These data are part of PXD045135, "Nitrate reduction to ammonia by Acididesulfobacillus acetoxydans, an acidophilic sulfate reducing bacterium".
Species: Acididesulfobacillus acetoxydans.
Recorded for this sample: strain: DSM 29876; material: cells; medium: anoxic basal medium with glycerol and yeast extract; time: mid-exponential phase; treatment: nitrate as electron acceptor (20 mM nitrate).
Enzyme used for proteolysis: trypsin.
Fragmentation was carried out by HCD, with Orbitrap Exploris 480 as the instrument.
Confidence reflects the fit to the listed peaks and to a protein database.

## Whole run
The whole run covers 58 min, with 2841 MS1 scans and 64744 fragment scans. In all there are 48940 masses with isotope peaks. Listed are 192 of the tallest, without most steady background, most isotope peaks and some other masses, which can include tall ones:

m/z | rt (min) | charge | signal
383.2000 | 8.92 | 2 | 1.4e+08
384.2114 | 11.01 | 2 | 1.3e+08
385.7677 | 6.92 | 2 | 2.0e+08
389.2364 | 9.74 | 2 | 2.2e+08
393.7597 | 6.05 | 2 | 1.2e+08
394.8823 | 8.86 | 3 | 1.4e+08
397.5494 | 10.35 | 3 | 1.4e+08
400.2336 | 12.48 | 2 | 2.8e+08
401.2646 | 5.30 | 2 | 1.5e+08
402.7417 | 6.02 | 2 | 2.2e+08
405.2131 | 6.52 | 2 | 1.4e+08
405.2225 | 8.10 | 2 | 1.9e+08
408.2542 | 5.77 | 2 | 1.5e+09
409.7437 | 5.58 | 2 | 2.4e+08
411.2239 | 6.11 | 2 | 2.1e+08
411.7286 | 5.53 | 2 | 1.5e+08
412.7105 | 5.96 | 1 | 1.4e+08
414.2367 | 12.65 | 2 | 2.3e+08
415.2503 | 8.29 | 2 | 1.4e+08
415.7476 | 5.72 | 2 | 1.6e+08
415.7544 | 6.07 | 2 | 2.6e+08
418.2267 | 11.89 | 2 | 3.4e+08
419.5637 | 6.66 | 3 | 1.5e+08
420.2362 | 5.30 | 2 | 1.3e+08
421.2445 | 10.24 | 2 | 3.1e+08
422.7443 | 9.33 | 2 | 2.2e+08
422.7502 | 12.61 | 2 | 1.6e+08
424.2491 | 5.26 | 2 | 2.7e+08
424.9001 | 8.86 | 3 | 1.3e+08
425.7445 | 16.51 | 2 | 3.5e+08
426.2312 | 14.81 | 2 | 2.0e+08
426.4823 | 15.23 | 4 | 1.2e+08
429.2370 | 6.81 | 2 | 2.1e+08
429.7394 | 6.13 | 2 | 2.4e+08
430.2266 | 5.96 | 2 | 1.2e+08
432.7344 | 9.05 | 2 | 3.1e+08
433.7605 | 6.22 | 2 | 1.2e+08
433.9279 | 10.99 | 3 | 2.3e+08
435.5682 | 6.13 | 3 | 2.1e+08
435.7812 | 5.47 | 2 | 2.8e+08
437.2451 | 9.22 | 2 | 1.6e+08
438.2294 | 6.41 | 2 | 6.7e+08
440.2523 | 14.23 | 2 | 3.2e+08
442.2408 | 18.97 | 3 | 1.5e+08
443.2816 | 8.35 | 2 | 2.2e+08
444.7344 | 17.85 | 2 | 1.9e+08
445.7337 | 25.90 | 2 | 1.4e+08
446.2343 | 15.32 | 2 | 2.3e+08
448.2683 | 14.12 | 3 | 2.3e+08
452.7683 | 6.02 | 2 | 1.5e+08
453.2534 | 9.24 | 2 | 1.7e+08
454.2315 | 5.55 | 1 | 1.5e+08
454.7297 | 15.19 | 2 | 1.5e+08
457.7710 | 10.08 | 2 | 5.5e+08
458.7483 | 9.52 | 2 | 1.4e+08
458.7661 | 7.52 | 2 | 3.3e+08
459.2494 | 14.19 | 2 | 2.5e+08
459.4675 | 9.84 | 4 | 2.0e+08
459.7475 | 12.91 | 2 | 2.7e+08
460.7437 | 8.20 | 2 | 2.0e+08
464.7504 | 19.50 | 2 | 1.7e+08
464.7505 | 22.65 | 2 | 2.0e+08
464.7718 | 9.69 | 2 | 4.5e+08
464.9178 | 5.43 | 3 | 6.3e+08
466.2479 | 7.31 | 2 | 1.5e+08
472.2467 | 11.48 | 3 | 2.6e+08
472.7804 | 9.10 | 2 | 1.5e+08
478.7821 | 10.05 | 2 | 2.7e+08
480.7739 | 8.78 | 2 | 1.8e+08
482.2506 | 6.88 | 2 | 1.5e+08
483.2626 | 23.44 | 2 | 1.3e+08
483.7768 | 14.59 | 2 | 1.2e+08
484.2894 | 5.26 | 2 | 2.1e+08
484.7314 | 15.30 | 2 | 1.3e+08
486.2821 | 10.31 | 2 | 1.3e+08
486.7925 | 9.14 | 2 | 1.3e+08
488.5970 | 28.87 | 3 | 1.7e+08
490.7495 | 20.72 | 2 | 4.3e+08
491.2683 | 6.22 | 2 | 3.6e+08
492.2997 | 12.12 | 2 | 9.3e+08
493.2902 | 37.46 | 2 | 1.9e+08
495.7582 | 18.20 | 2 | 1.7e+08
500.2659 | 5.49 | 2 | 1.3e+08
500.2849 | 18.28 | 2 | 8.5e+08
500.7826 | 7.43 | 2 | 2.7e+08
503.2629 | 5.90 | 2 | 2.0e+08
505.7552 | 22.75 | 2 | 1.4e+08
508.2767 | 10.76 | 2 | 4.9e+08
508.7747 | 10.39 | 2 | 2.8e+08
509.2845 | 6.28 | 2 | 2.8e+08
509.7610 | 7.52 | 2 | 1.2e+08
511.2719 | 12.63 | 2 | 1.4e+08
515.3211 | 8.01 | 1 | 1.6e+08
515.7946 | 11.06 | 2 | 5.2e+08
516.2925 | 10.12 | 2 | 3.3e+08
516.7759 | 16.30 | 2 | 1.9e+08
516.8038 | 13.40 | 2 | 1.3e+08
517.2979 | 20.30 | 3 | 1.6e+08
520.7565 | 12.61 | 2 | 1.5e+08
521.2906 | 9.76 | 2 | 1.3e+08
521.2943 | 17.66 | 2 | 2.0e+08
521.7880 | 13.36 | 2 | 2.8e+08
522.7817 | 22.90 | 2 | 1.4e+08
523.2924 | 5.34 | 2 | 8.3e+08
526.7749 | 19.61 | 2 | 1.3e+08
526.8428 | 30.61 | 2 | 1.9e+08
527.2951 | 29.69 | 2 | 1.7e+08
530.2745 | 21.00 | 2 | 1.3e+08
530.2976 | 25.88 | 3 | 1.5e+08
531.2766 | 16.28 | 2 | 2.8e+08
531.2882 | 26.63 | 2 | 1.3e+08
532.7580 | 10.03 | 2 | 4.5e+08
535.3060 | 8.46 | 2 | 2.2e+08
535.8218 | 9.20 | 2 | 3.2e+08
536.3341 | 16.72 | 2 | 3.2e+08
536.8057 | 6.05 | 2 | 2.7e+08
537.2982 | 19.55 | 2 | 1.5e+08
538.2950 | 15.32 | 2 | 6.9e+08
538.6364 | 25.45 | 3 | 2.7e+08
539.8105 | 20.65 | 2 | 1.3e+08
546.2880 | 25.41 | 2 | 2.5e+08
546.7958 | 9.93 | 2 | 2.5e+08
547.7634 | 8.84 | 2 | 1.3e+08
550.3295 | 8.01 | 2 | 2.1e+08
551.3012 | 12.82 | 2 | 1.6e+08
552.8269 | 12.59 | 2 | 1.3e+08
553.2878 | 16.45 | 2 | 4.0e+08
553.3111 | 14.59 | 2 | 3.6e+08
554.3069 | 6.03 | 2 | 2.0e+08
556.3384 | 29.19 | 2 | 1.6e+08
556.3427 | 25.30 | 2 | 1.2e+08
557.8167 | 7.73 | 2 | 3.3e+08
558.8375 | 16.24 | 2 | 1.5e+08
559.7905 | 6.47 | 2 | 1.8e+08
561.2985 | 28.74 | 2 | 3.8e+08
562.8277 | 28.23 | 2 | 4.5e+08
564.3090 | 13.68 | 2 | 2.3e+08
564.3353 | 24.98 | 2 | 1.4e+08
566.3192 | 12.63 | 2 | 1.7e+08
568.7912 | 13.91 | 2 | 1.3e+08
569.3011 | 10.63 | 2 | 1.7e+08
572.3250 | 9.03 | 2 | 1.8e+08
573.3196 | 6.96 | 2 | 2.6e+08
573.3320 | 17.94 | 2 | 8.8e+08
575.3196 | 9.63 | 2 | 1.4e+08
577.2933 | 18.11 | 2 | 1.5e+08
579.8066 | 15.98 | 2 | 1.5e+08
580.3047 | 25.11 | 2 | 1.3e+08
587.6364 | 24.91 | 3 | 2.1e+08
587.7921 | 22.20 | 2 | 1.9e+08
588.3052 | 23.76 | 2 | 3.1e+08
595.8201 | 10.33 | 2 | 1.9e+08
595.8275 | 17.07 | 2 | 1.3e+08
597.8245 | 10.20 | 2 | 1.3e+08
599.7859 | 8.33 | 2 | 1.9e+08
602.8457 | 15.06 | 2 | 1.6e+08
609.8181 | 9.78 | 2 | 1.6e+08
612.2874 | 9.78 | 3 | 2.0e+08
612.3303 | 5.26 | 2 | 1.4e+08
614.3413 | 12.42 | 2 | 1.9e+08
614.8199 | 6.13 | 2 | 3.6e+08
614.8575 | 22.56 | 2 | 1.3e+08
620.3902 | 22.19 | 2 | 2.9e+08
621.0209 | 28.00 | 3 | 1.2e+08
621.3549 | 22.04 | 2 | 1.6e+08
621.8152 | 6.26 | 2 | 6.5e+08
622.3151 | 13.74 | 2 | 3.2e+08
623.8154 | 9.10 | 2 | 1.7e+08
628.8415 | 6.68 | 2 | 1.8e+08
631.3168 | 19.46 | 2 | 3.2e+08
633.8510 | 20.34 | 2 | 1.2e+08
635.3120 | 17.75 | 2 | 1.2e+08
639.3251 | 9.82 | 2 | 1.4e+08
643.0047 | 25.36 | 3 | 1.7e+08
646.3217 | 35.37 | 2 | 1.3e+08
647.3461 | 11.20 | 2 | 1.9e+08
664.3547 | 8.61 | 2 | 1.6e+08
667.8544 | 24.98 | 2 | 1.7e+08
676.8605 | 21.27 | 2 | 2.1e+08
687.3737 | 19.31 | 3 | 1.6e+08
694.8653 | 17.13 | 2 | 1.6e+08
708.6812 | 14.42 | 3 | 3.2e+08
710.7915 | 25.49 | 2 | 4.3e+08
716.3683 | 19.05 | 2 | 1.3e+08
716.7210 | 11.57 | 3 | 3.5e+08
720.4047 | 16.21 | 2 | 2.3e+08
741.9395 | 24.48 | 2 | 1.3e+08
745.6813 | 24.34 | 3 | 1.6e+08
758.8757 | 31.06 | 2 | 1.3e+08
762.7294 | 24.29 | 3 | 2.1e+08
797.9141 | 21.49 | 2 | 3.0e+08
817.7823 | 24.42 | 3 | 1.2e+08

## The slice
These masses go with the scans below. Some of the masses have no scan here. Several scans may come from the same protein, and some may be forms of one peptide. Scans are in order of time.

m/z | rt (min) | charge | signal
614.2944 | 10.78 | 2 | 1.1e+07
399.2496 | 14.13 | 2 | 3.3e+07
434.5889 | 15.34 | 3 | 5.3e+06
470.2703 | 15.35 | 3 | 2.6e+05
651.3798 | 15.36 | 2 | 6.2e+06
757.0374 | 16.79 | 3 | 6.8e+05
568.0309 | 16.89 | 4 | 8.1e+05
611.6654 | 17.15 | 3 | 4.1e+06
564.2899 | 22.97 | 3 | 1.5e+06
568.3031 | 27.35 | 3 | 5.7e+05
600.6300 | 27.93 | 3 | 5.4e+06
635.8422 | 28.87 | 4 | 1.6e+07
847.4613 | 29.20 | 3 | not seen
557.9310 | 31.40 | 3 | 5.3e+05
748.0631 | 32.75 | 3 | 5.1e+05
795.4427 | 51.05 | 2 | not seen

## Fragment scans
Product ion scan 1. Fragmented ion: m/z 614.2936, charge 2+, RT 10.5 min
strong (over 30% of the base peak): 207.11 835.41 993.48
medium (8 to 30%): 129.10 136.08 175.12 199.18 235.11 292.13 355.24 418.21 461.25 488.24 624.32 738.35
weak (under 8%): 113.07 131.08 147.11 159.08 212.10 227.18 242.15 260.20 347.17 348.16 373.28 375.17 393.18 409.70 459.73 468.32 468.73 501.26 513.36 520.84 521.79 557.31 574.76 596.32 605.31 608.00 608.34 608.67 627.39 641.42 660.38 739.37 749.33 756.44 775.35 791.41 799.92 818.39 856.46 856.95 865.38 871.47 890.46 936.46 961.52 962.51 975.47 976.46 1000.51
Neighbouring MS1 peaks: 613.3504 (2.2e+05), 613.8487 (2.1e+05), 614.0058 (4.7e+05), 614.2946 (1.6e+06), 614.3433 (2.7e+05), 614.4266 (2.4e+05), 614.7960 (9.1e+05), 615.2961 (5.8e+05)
Interpreted peaks: [(175.12, "y_1 +R"), (461.25, "y_4 +GTQ"), (624.32, "y_5 +Y"), (738.35, "y_6 +N"), (835.41, "y_7 +P"), (418.21, "y_7 2+"), (936.46, "y_8 +T"), (468.73, "y_8 2+"), (993.48, "y_9 +G"), (235.11, "b_2 +AY"), (292.13, "b_3 +G"), (393.18, "b_4 +T"), (818.39, "y_7-NH3"), (409.70, "y_7-NH3 2+"), (459.73, "y_8-H2O 2+"), (975.47, "y_9-H2O"), (976.46, "y_9-NH3"), (488.24, "y_9-H2O 2+"), (375.17, "b_4-H2O"), (749.33, "b_7-H2O"), (207.11, "a_2"), (131.08, "internal GT-CO"), (159.08, "internal GT"), (212.10, "internal PN"), (136.08, "immonium Y")]
Leading candidate: AYGTPNYGTQR
Assignment confidence: high, 99%
Also possible: none close

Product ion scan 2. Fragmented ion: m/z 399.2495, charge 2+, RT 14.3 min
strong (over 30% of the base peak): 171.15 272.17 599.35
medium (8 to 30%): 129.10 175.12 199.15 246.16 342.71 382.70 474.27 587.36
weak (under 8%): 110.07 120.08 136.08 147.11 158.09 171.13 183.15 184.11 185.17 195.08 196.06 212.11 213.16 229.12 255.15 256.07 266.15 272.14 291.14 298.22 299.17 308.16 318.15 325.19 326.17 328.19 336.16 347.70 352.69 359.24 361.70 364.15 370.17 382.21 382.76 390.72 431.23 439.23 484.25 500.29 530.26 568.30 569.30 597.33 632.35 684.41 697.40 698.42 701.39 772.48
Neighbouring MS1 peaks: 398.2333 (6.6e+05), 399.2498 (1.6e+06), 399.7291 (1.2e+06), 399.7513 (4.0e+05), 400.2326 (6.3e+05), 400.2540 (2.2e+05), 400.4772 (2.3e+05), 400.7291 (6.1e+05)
Interpreted peaks: [(175.12, "y_1 +R"), (272.17, "y_2 +P"), (500.29, "y_4 +LD"), (599.35, "y_5 +V"), (698.42, "y_6 +V"), (199.15, "b_2 +VV"), (298.22, "b_3 +V"), (158.09, "y_1-NH3"), (255.15, "y_2-NH3"), (370.17, "y_3-NH3"), (171.15, "a_2"), (185.17, "internal VL-CO"), (213.16, "internal VL"), (229.12, "internal LD"), (326.17, "internal LDP"), (328.19, "internal VLD")]
Leading candidate: VVVLDPR
Assignment confidence: high, 98%
Also possible: none close
Another precursor seems to contribute: NPIDLAR (2+), giving b_2 212.11, y_2 246.16, b_3 325.19, y_3 359.24, y_4 474.27, y_5 587.36, y_6 684.41

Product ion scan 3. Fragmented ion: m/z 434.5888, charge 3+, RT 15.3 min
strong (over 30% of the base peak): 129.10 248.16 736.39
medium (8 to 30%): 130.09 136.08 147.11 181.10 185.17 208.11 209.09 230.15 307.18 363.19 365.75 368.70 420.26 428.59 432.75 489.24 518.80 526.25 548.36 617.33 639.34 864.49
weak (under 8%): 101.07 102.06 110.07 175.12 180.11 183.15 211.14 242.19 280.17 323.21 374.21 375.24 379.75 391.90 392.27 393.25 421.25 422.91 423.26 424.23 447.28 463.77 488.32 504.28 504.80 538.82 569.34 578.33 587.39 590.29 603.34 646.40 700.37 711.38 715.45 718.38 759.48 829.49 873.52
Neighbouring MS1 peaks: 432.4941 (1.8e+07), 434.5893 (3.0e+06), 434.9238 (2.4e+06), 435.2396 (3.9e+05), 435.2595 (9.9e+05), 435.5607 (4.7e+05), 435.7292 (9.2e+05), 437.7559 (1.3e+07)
Interpreted peaks: [(147.11, "y_1 +K"), (248.16, "y_2 +T"), (363.19, "y_3 +D"), (526.25, "y_4 +Y"), (639.34, "y_5 +L"), (736.39, "y_6 +P"), (368.70, "y_6 2+"), (864.49, "y_7 +K"), (432.75, "y_7 2+"), (538.82, "y_9 2+ +VI"), (391.90, "y_10 3+ +P"), (578.33, "b_10 2+"), (129.10, "y_1-H2O"), (130.09, "y_1-NH3"), (230.15, "y_2-H2O"), (718.38, "y_6-H2O"), (424.23, "y_7-NH3 2+"), (208.11, "b_2-H2O"), (209.09, "b_2-NH3"), (307.18, "b_3-H2O"), (420.26, "b_4-H2O"), (548.36, "b_5-H2O"), (646.40, "b_6-NH3"), (323.21, "b_6-H2O 2+"), (759.48, "b_7-NH3"), (379.75, "b_7-H2O 2+"), (518.80, "b_9-H2O 2+"), (101.07, "a_1"), (428.59, "prec-H2O 3+"), (183.15, "internal PL-CO"), (211.14, "internal PL"), (242.19, "internal IK"), (374.21, "internal PLY"), (489.24, "internal PLYD"), (590.29, "internal PLYDT"), (136.08, "immonium Y")]
Leading candidate: QPVIKPLYDTK
Assignment confidence: high, 99%
Also possible: none close
Another precursor seems to contribute: GPQVLLSR (2+), giving y_1 175.12, y_3 375.24, y_4 488.32, y_5 587.39, y_6 715.45

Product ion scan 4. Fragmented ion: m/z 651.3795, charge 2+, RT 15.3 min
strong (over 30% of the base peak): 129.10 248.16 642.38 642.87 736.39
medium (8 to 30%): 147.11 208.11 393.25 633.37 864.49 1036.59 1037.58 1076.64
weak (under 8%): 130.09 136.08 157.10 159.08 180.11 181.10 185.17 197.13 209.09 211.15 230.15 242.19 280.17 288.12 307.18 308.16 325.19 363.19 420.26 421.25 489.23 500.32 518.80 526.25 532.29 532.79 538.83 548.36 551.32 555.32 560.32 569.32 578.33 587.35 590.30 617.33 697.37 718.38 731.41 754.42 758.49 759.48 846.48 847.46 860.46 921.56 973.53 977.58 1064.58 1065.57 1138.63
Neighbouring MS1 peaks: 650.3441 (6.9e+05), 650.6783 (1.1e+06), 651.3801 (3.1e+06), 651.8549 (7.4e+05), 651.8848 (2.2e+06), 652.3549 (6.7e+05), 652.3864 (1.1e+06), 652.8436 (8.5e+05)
Same neutral mass as scan 3, in a different charge state and at about the same time. Recurring here: that scan's b_10 2+, y_1, y_2, y_3, y_4, y_6, y_7 and y_9 2+.
Interpreted peaks: [(147.11, "y_1 +K"), (248.16, "y_2 +T"), (363.19, "y_3 +D"), (526.25, "y_4 +Y"), (736.39, "y_6 +PL"), (864.49, "y_7 +K"), (977.58, "y_8 +I"), (1076.64, "y_9 +V"), (538.83, "y_9 2+"), (587.35, "y_10 2+ +P"), (325.19, "b_3 +QPV"), (578.33, "b_10 2+"), (129.10, "y_1-H2O"), (130.09, "y_1-NH3"), (230.15, "y_2-H2O"), (718.38, "y_6-H2O"), (846.48, "y_7-H2O"), (847.46, "y_7-NH3"), (208.11, "b_2-H2O"), (209.09, "b_2-NH3"), (307.18, "b_3-H2O"), (308.16, "b_3-NH3"), (420.26, "b_4-H2O"), (421.25, "b_4-NH3"), (548.36, "b_5-H2O"), (758.49, "b_7-H2O"), (759.48, "b_7-NH3"), (921.56, "b_8-H2O"), (1036.59, "b_9-H2O"), (1037.58, "b_9-NH3"), (518.80, "b_9-H2O 2+"), (1138.63, "b_10-NH3"), (569.32, "b_10-H2O 2+"), (642.38, "prec-H2O 2+"), (642.87, "prec-NH3 2+"), (197.13, "internal PV"), (211.15, "internal PL"), (242.19, "internal IK"), (136.08, "immonium Y")]
Leading candidate: QPVIKPLYDTK
Assignment confidence: high, 99%
Also possible: none close

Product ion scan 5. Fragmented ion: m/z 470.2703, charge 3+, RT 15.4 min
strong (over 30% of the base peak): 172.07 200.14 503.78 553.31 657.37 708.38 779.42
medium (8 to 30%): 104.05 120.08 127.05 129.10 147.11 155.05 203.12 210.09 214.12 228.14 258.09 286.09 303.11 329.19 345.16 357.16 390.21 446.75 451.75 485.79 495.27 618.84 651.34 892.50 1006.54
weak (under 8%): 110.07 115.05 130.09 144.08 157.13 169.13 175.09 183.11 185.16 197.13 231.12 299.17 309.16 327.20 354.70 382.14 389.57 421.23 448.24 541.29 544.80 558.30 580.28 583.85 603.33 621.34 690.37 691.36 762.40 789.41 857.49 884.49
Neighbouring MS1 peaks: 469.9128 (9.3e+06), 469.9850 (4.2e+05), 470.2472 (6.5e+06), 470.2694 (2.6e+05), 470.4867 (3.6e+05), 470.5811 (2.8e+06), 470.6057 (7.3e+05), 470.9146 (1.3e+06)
Interpreted peaks: [(147.11, "y_1 +K"), (657.37, "y_5"), (329.19, "y_5 2+"), (857.49, "y_7 +SI"), (485.79, "y_8 2+ +L"), (583.85, "y_10 2+ +PV"), (389.57, "y_10 3+"), (129.10, "y_1-H2O"), (130.09, "y_1-NH3"), (621.34, "b_6-H2O")]
Leading candidate: QNPVLSIPERQK
Assignment confidence: fairly high, 90%
Also possible: none close
Another precursor seems to contribute: GNMVNLAGYRGQK (3+), giving b_2 172.07, b_3 303.11, y_6 708.38, y_7 779.42, y_8 892.50, y_9 1006.54

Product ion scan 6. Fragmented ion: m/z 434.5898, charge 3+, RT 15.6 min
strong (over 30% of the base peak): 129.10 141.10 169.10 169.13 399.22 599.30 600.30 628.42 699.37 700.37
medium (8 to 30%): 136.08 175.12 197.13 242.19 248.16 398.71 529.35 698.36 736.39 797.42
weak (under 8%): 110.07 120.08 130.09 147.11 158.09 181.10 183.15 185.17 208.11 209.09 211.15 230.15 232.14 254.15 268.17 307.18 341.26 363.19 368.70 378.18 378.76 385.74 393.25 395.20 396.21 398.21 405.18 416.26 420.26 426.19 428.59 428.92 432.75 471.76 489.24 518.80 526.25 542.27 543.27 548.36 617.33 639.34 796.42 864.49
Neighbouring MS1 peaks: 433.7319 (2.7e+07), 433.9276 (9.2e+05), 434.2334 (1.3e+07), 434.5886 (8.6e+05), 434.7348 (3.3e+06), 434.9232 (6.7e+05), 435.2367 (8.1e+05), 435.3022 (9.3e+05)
The same precursor as scan 3 and at about the same time. Recurring here: scan 3's y_2, y_3, y_4, y_5, y_6, y_6 2+, y_7 and y_7 2+.
Interpreted peaks: [(147.11, "y_1 +K"), (248.16, "y_2 +T"), (363.19, "y_3 +D"), (526.25, "y_4 +Y"), (639.34, "y_5 +L"), (736.39, "y_6 +P"), (368.70, "y_6 2+"), (864.49, "y_7 +K"), (432.75, "y_7 2+"), (129.10, "y_1-H2O"), (130.09, "y_1-NH3"), (230.15, "y_2-H2O"), (208.11, "b_2-H2O"), (209.09, "b_2-NH3"), (307.18, "b_3-H2O"), (420.26, "b_4-H2O"), (548.36, "b_5-H2O"), (518.80, "b_9-H2O 2+"), (428.59, "prec-H2O 3+"), (136.08, "immonium Y"), (428.92, "prec-H2O 3+ isotope")]
Leading candidate: QPVIKPLYDTK
Assignment confidence: fairly high, 90%
Also possible: none close
Another precursor seems to contribute: APVGFYGR (2+), giving b_2 169.10, y_1 175.12, y_2 232.14, b_3 268.17, y_3 395.20, y_4 542.27, y_5 599.30, y_6 698.36

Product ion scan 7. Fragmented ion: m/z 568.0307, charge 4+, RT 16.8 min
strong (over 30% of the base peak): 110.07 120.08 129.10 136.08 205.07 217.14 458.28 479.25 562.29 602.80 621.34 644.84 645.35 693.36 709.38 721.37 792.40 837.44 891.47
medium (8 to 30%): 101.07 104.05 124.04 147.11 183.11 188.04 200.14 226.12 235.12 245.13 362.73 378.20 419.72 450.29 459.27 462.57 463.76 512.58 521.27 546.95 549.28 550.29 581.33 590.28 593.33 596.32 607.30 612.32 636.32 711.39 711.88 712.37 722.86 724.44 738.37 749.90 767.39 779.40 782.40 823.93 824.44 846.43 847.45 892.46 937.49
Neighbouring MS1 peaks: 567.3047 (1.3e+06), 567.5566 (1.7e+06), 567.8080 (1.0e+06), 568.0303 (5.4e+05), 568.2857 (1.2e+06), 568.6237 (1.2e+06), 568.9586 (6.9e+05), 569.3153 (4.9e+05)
Interpreted peaks: [(147.11, "y_1 +K"), (378.20, "y_4 +SSG"), (479.25, "y_5 +T"), (607.30, "y_6 +Q"), (722.86, "b_12 2+"), (129.10, "y_1-H2O"), (590.28, "y_6-NH3"), (101.07, "immonium Q"), (110.07, "immonium H"), (120.08, "immonium F")]
Leading candidate: VPNFKEDHSKDFAFQTSSGK
Assignment confidence: fairly high, 90%
Also possible: none close

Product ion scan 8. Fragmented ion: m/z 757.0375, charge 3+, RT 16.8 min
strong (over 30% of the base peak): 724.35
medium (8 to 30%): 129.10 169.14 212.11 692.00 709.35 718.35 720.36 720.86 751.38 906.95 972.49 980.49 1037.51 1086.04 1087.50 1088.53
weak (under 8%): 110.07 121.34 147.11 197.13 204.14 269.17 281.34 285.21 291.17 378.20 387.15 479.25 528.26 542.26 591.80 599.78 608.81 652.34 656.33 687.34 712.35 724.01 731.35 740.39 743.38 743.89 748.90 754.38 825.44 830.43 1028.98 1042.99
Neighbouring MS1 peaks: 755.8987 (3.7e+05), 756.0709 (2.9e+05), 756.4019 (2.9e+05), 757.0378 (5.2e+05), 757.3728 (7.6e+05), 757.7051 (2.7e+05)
Same neutral mass as scan 7, at another charge and at about the same time. The peaks in common include that scan's y_1, y_4 and y_5.
Interpreted peaks: [(147.11, "y_1 +K"), (204.14, "y_2 +G"), (291.17, "y_3 +S"), (378.20, "y_4 +S"), (479.25, "y_5 +T"), (754.38, "y_7 +FQ"), (972.49, "y_9 +FA"), (1087.50, "y_10 +D"), (720.36, "y_13 2+ +HSK"), (724.01, "y_19 3+"), (197.13, "b_2 +VP"), (591.80, "b_10 2+"), (129.10, "y_1-H2O"), (599.78, "y_11-NH3 2+"), (169.14, "a_2"), (110.07, "immonium H"), (720.86, "y_13 2+ isotope")]
Leading candidate: VPNFKEDHSKDFAFQTSSGK
Assignment confidence: high, 99%
Also possible: none close

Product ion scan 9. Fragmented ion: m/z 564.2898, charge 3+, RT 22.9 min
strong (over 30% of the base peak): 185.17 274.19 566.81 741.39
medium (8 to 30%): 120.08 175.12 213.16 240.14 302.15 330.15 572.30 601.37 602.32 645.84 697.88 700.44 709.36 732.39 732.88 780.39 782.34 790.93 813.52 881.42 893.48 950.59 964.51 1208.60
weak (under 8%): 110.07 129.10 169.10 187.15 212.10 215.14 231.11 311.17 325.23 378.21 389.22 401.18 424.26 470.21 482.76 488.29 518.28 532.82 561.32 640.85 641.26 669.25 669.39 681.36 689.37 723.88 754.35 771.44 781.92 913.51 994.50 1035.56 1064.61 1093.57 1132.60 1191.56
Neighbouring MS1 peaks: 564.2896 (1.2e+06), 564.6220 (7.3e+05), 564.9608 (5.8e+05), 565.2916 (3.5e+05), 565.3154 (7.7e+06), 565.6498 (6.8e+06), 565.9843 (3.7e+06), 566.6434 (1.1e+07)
Interpreted peaks: [(175.12, "y_1 +R"), (572.30, "y_4 +PNW"), (709.36, "y_5 +H"), (780.39, "y_6 +A"), (893.48, "y_7 +I"), (964.51, "y_8 +A"), (482.76, "y_8 2+"), (1035.56, "y_9 +A"), (518.28, "y_9 2+"), (1132.60, "y_10 +P"), (566.81, "y_10 2+"), (602.32, "y_11 2+ +A"), (645.84, "y_12 2+ +S"), (681.36, "y_13 2+ +A"), (330.15, "b_3 +(-18.01)-EFA"), (401.18, "b_4 +A"), (470.21, "b_5-H2O"), (231.11, "a_2"), (302.15, "a_3"), (240.14, "internal APA"), (311.17, "internal APAA"), (424.26, "internal PAAIA"), (561.32, "internal PAAIAH"), (110.07, "immonium H"), (120.08, "immonium F")]
Leading candidate: (-18.01)-EFAASAPAAIAHPNWR
Assignment confidence: medium, 75%
Also possible: none close

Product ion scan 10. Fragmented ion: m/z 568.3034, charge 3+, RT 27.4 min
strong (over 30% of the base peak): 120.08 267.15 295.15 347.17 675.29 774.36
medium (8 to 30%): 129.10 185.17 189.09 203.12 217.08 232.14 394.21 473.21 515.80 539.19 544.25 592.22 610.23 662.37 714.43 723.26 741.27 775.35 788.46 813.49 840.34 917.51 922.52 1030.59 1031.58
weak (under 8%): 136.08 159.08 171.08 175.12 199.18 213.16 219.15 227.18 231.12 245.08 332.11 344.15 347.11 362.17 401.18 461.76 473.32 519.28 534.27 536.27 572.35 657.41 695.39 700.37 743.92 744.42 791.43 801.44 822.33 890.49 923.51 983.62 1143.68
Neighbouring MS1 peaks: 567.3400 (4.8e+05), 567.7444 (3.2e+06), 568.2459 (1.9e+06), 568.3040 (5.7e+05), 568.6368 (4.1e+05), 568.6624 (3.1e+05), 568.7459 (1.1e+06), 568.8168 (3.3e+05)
Interpreted peaks: [(175.12, "y_1 +R"), (473.32, "y_4 +GKI"), (788.46, "y_7 +SEV"), (917.51, "y_8 +E"), (1030.59, "y_9 +I"), (515.80, "y_9 2+"), (1143.68, "y_10 +I"), (572.35, "y_10 2+"), (743.92, "y_13 2+ +DEV"), (801.44, "y_14 2+ +D"), (217.08, "b_2 +TD"), (332.11, "b_3 +D"), (189.09, "a_2"), (744.42, "y_13 2+ isotope")]
Leading candidate: TDDEVIIESEVGKIR
Assignment confidence: fairly high, 90%
Also possible: none close

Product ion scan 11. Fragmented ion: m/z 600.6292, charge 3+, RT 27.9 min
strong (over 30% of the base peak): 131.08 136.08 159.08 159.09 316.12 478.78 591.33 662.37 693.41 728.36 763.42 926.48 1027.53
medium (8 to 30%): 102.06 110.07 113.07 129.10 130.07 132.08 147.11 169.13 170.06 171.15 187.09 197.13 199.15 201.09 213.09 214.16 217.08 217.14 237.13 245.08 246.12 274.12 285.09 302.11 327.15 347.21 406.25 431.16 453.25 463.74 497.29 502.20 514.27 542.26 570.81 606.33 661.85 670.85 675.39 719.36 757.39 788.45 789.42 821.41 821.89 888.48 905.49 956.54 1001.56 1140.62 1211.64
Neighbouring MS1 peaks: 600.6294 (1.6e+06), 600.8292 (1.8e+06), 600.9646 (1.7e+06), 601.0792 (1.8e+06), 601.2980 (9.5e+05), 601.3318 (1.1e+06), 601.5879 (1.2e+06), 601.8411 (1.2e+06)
Interpreted peaks: [(147.11, "y_1 +K"), (406.25, "y_3 +MK"), (591.33, "y_5 +GQ"), (662.37, "y_6 +A"), (763.42, "y_7 +T"), (926.48, "y_8 +Y"), (463.74, "y_8 2+"), (1027.53, "y_9 +T"), (514.27, "y_9 2+"), (1140.62, "y_10 +L"), (570.81, "y_10 2+"), (606.33, "y_11 2+ +A"), (670.85, "y_12 2+ +E"), (728.36, "y_13 2+ +D"), (821.41, "y_14 2+ +W"), (159.08, "b_2 +AS"), (129.10, "y_1-H2O"), (661.85, "y_12-H2O 2+"), (719.36, "y_13-H2O 2+"), (327.15, "b_3-H2O"), (131.08, "a_2"), (201.09, "internal EA"), (217.08, "internal DE-CO"), (245.08, "internal DE"), (246.12, "internal SW-CO"), (274.12, "internal SW"), (302.11, "internal WD"), (316.12, "internal DEA"), (431.16, "internal WDE"), (502.20, "internal WDEA"), (102.06, "immonium E"), (136.08, "immonium Y"), (159.09, "immonium W")]
Leading candidate: ASWDEALTYTAGQMKK
Assignment confidence: high, 99%
Also possible: none close

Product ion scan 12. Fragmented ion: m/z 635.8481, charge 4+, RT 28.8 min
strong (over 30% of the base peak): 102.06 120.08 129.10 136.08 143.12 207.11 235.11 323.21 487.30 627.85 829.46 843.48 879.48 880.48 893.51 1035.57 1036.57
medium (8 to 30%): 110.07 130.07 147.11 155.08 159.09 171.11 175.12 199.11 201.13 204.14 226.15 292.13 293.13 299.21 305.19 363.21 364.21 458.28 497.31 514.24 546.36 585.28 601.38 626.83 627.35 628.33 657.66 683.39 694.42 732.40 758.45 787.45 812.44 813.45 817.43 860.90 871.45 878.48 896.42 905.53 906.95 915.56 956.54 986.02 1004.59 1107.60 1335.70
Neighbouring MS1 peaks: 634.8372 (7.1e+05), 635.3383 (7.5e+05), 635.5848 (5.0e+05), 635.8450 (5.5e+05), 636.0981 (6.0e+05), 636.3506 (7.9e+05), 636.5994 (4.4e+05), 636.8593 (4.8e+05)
Interpreted peaks: [(147.11, "y_1 +K"), (204.14, "y_2 +G"), (305.19, "y_3 +T"), (694.42, "y_6 +YLL"), (1335.70, "y_12"), (732.40, "y_13 2+ +K"), (829.46, "y_15 2+ +PP"), (299.21, "b_3 +KAV"), (497.31, "b_5 +PT"), (683.39, "b_6 +W"), (812.44, "b_7 +E"), (129.10, "y_1-H2O"), (201.13, "y_4-NH3 2+"), (323.21, "internal PPK"), (514.24, "internal PTWE"), (102.06, "immonium E"), (120.08, "immonium F"), (136.08, "immonium Y"), (159.09, "immonium W"), (813.45, "b_7 isotope")]
Leading candidate: KAVPTWEAPPKPGPDQFYLLTGK
Assignment confidence: high, 99%
Also possible: none close

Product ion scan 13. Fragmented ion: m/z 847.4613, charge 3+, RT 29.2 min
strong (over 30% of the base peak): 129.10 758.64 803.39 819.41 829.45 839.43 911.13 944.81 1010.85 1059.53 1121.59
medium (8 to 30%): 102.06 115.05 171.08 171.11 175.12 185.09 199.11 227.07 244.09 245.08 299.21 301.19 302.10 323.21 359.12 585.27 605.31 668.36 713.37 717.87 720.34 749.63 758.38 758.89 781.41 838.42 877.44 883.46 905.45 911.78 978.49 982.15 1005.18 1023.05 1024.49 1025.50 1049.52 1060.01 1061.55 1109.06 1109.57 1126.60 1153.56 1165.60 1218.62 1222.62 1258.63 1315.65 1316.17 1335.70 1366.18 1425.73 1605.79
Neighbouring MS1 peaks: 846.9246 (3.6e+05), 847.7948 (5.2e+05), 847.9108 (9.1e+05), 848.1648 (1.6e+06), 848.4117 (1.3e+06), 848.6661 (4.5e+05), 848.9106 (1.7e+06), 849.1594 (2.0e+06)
The same neutral mass as scan 12, in a different charge state and at about the same time. The peaks in common include scan 12's b_3, y_12 and y_15 2+.
Interpreted peaks: [(1335.70, "y_12"), (668.36, "y_12 2+"), (829.45, "y_15 2+ +PPK"), (1121.59, "y_20 2+"), (299.21, "b_3 +KAV"), (883.46, "b_8"), (129.10, "y_1-H2O"), (102.06, "immonium E")]
Leading candidate: KAVPTWEAPPKPGPDQFYLLTGK
Assignment confidence: low, 60%
Also possible: none close
Another precursor seems to contribute: GGEDPTTTDANLVAGRLDPGNFENKVDMEAVR (4+), giving b_2 115.05, y_1 175.12, b_3 244.09, b_4 359.12, y_5 605.31, y_6 720.34, y_7 819.41, y_9 1061.55

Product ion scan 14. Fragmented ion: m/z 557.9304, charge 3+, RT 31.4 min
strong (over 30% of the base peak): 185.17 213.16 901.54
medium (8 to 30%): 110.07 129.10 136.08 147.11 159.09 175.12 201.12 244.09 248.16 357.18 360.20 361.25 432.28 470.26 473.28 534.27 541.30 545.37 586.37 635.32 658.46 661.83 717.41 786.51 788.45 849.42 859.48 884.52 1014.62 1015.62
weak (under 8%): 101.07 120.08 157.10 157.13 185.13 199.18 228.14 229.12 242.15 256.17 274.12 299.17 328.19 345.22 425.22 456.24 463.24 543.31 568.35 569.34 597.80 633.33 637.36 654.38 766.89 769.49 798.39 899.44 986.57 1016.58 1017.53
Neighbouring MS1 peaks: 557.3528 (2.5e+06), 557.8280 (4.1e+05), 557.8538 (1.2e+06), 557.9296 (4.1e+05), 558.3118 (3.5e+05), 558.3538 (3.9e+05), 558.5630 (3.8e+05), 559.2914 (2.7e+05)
Compared with scan 11, the neutral mass is about 128.10 Da lighter. Recurring here: that scan's y_1. Moved by the same mass: that scan's y_5 to 463.24 (y_4 here), y_6 to 534.27 (y_5 here), y_7 to 635.32 (y_6 here), y_8 to 798.39 (y_7 here), y_9 to 899.44 (y_8 here).
Interpreted peaks: [(147.11, "y_1 +K"), (463.24, "y_4 +GQM"), (534.27, "y_5 +A"), (635.32, "y_6 +T"), (798.39, "y_7 +Y"), (899.44, "y_8 +T"), (129.10, "y_1-H2O"), (597.80, "y_11-H2O 2+"), (101.07, "immonium Q"), (136.08, "immonium Y"), (159.09, "immonium W")]
Leading candidate: ASWDEALTYTAGQMK
Assignment confidence: fairly high, 90%
Also possible: none close
Another precursor seems to contribute: VLDQILALTK (2+), giving b_2 213.16, y_2 248.16, b_3 328.19, y_3 361.25, y_4 432.28, y_5 545.37, y_6 658.46, y_7 786.51, y_8 901.54, y_9 1014.62

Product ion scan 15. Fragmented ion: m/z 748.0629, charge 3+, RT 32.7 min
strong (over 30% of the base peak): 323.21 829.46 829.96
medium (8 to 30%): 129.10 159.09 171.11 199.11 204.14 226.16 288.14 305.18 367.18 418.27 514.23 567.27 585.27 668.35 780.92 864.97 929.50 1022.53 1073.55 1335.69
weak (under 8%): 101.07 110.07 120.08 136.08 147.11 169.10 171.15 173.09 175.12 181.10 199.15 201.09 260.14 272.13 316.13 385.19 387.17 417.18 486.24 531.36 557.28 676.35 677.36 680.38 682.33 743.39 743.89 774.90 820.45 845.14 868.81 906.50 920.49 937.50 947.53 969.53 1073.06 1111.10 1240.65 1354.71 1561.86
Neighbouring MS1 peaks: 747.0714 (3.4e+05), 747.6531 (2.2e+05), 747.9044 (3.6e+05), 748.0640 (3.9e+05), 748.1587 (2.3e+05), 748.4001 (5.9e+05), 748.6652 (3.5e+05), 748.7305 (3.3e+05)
Compared with scan 12, this peptide measures about 298.20 Da lighter. Recurring here: scan 12's y_1, y_2, y_3, y_12 and y_15 2+. Moved by the same mass: scan 12's b_5 to 199.11 (b_2 here), b_7 to 514.23 (b_4 here).
Interpreted peaks: [(147.11, "y_1 +K"), (204.14, "y_2 +G"), (305.18, "y_3 +T"), (418.27, "y_4 +L"), (531.36, "y_5 +L"), (1335.69, "y_12"), (668.35, "y_12 2+"), (780.92, "y_14 2+ +PK"), (829.46, "y_15 2+ +P"), (864.97, "y_16 2+ +A"), (929.50, "y_17 2+ +E"), (1022.53, "y_18 2+ +W"), (1073.06, "y_19 2+ +T"), (199.11, "b_2 +PT"), (514.23, "b_4 +WE"), (585.27, "b_5 +A"), (682.33, "b_6 +P"), (129.10, "y_1-H2O"), (820.45, "y_15-H2O 2+"), (920.49, "y_17-H2O 2+"), (181.10, "b_2-H2O"), (367.18, "b_3-H2O"), (171.11, "a_2"), (486.24, "a_4"), (169.10, "internal AP"), (173.09, "internal EA-CO"), (201.09, "internal EA"), (226.16, "internal PK"), (260.14, "internal TW-CO"), (288.14, "internal TW"), (316.13, "internal WE"), (323.21, "internal PPK"), (387.17, "internal WEA"), (417.18, "internal TWE"), (101.07, "immonium Q"), (120.08, "immonium F"), (136.08, "immonium Y"), (159.09, "immonium W"), (829.96, "y_15 2+ isotope"), (1073.55, "y_19 2+ isotope")]
Leading candidate: PTWEAPPKPGPDQFYLLTGK
Assignment confidence: high, 99%
Also possible: none close

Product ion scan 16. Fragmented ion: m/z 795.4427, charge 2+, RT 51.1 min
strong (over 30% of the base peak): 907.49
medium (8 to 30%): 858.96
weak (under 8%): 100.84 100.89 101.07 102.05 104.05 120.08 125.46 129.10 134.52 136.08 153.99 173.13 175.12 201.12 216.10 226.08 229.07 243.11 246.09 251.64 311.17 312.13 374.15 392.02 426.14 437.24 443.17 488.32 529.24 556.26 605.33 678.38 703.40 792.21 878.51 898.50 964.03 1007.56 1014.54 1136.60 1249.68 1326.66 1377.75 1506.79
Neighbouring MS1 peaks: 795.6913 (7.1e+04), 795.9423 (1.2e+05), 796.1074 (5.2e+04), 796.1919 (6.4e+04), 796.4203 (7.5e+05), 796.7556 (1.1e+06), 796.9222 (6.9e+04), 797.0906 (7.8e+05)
Interpreted peaks: no ion series assigned
Leading candidate: unidentified
Seems to contain ions of: MNQSLPPLEQLEEKFDSLLR (3+), giving y_1 175.12, b_2 246.09, y_4 488.32, y_7 878.51, y_8 1007.56, y_9 1136.60, y_10 1249.68, y_12 1506.79

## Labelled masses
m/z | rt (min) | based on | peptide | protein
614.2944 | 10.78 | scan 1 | AYGTPNYGTQR | Molybdopterin oxidoreductase Fe4S4 domain protein (A0A8S0W260)
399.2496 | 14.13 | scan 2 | VVVLDPR | Molybdopterin oxidoreductase Fe4S4 domain protein (A0A8S0W260)
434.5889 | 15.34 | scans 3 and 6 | QPVIKPLYDTK | Molybdopterin oxidoreductase Fe4S4 domain protein (A0A8S0W260)
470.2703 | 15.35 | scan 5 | QNPVLSIPERQK | Molybdopterin oxidoreductase Fe4S4 domain protein (A0A8S0W260)
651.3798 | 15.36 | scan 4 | QPVIKPLYDTK | Molybdopterin oxidoreductase Fe4S4 domain protein (A0A8S0W260)
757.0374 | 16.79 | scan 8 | VPNFKEDHSKDFAFQTSSGK | Molybdopterin oxidoreductase Fe4S4 domain protein (A0A8S0W260)
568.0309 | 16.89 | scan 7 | VPNFKEDHSKDFAFQTSSGK | Molybdopterin oxidoreductase Fe4S4 domain protein (A0A8S0W260)
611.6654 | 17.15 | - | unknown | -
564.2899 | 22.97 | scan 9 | (-18.01)-EFAASAPAAIAHPNWR (uncertain) | Molybdopterin oxidoreductase Fe4S4 domain protein (A0A8S0W260), if the peptide is right
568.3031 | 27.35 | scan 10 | TDDEVIIESEVGKIR | Molybdopterin oxidoreductase Fe4S4 domain protein (A0A8S0W260)
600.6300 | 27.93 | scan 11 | ASWDEALTYTAGQMKK | Molybdopterin oxidoreductase Fe4S4 domain protein (A0A8S0W260)
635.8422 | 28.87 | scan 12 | KAVPTWEAPPKPGPDQFYLLTGK | Molybdopterin oxidoreductase Fe4S4 domain protein (A0A8S0W260)
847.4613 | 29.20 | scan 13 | KAVPTWEAPPKPGPDQFYLLTGK (uncertain) | Molybdopterin oxidoreductase Fe4S4 domain protein (A0A8S0W260), if the peptide is right
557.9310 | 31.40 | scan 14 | ASWDEALTYTAGQMK | Molybdopterin oxidoreductase Fe4S4 domain protein (A0A8S0W260)
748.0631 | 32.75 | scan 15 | PTWEAPPKPGPDQFYLLTGK | Molybdopterin oxidoreductase Fe4S4 domain protein (A0A8S0W260)
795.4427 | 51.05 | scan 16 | unknown | -

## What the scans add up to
- Scans 1, 2, 3, 4, 5, 6, 7, 8, 10, 11, 12, 14 and 15: 10 peptides of Molybdopterin oxidoreductase Fe4S4 domain protein (DEACI_1011, A0A8S0W260). These scans cover residues 131-146, 175-185, 244-250, 441-452, 504-514, 564-583, 597-619 and 657-671 of its 735 residues. Scans 9 and 13 may belong here too.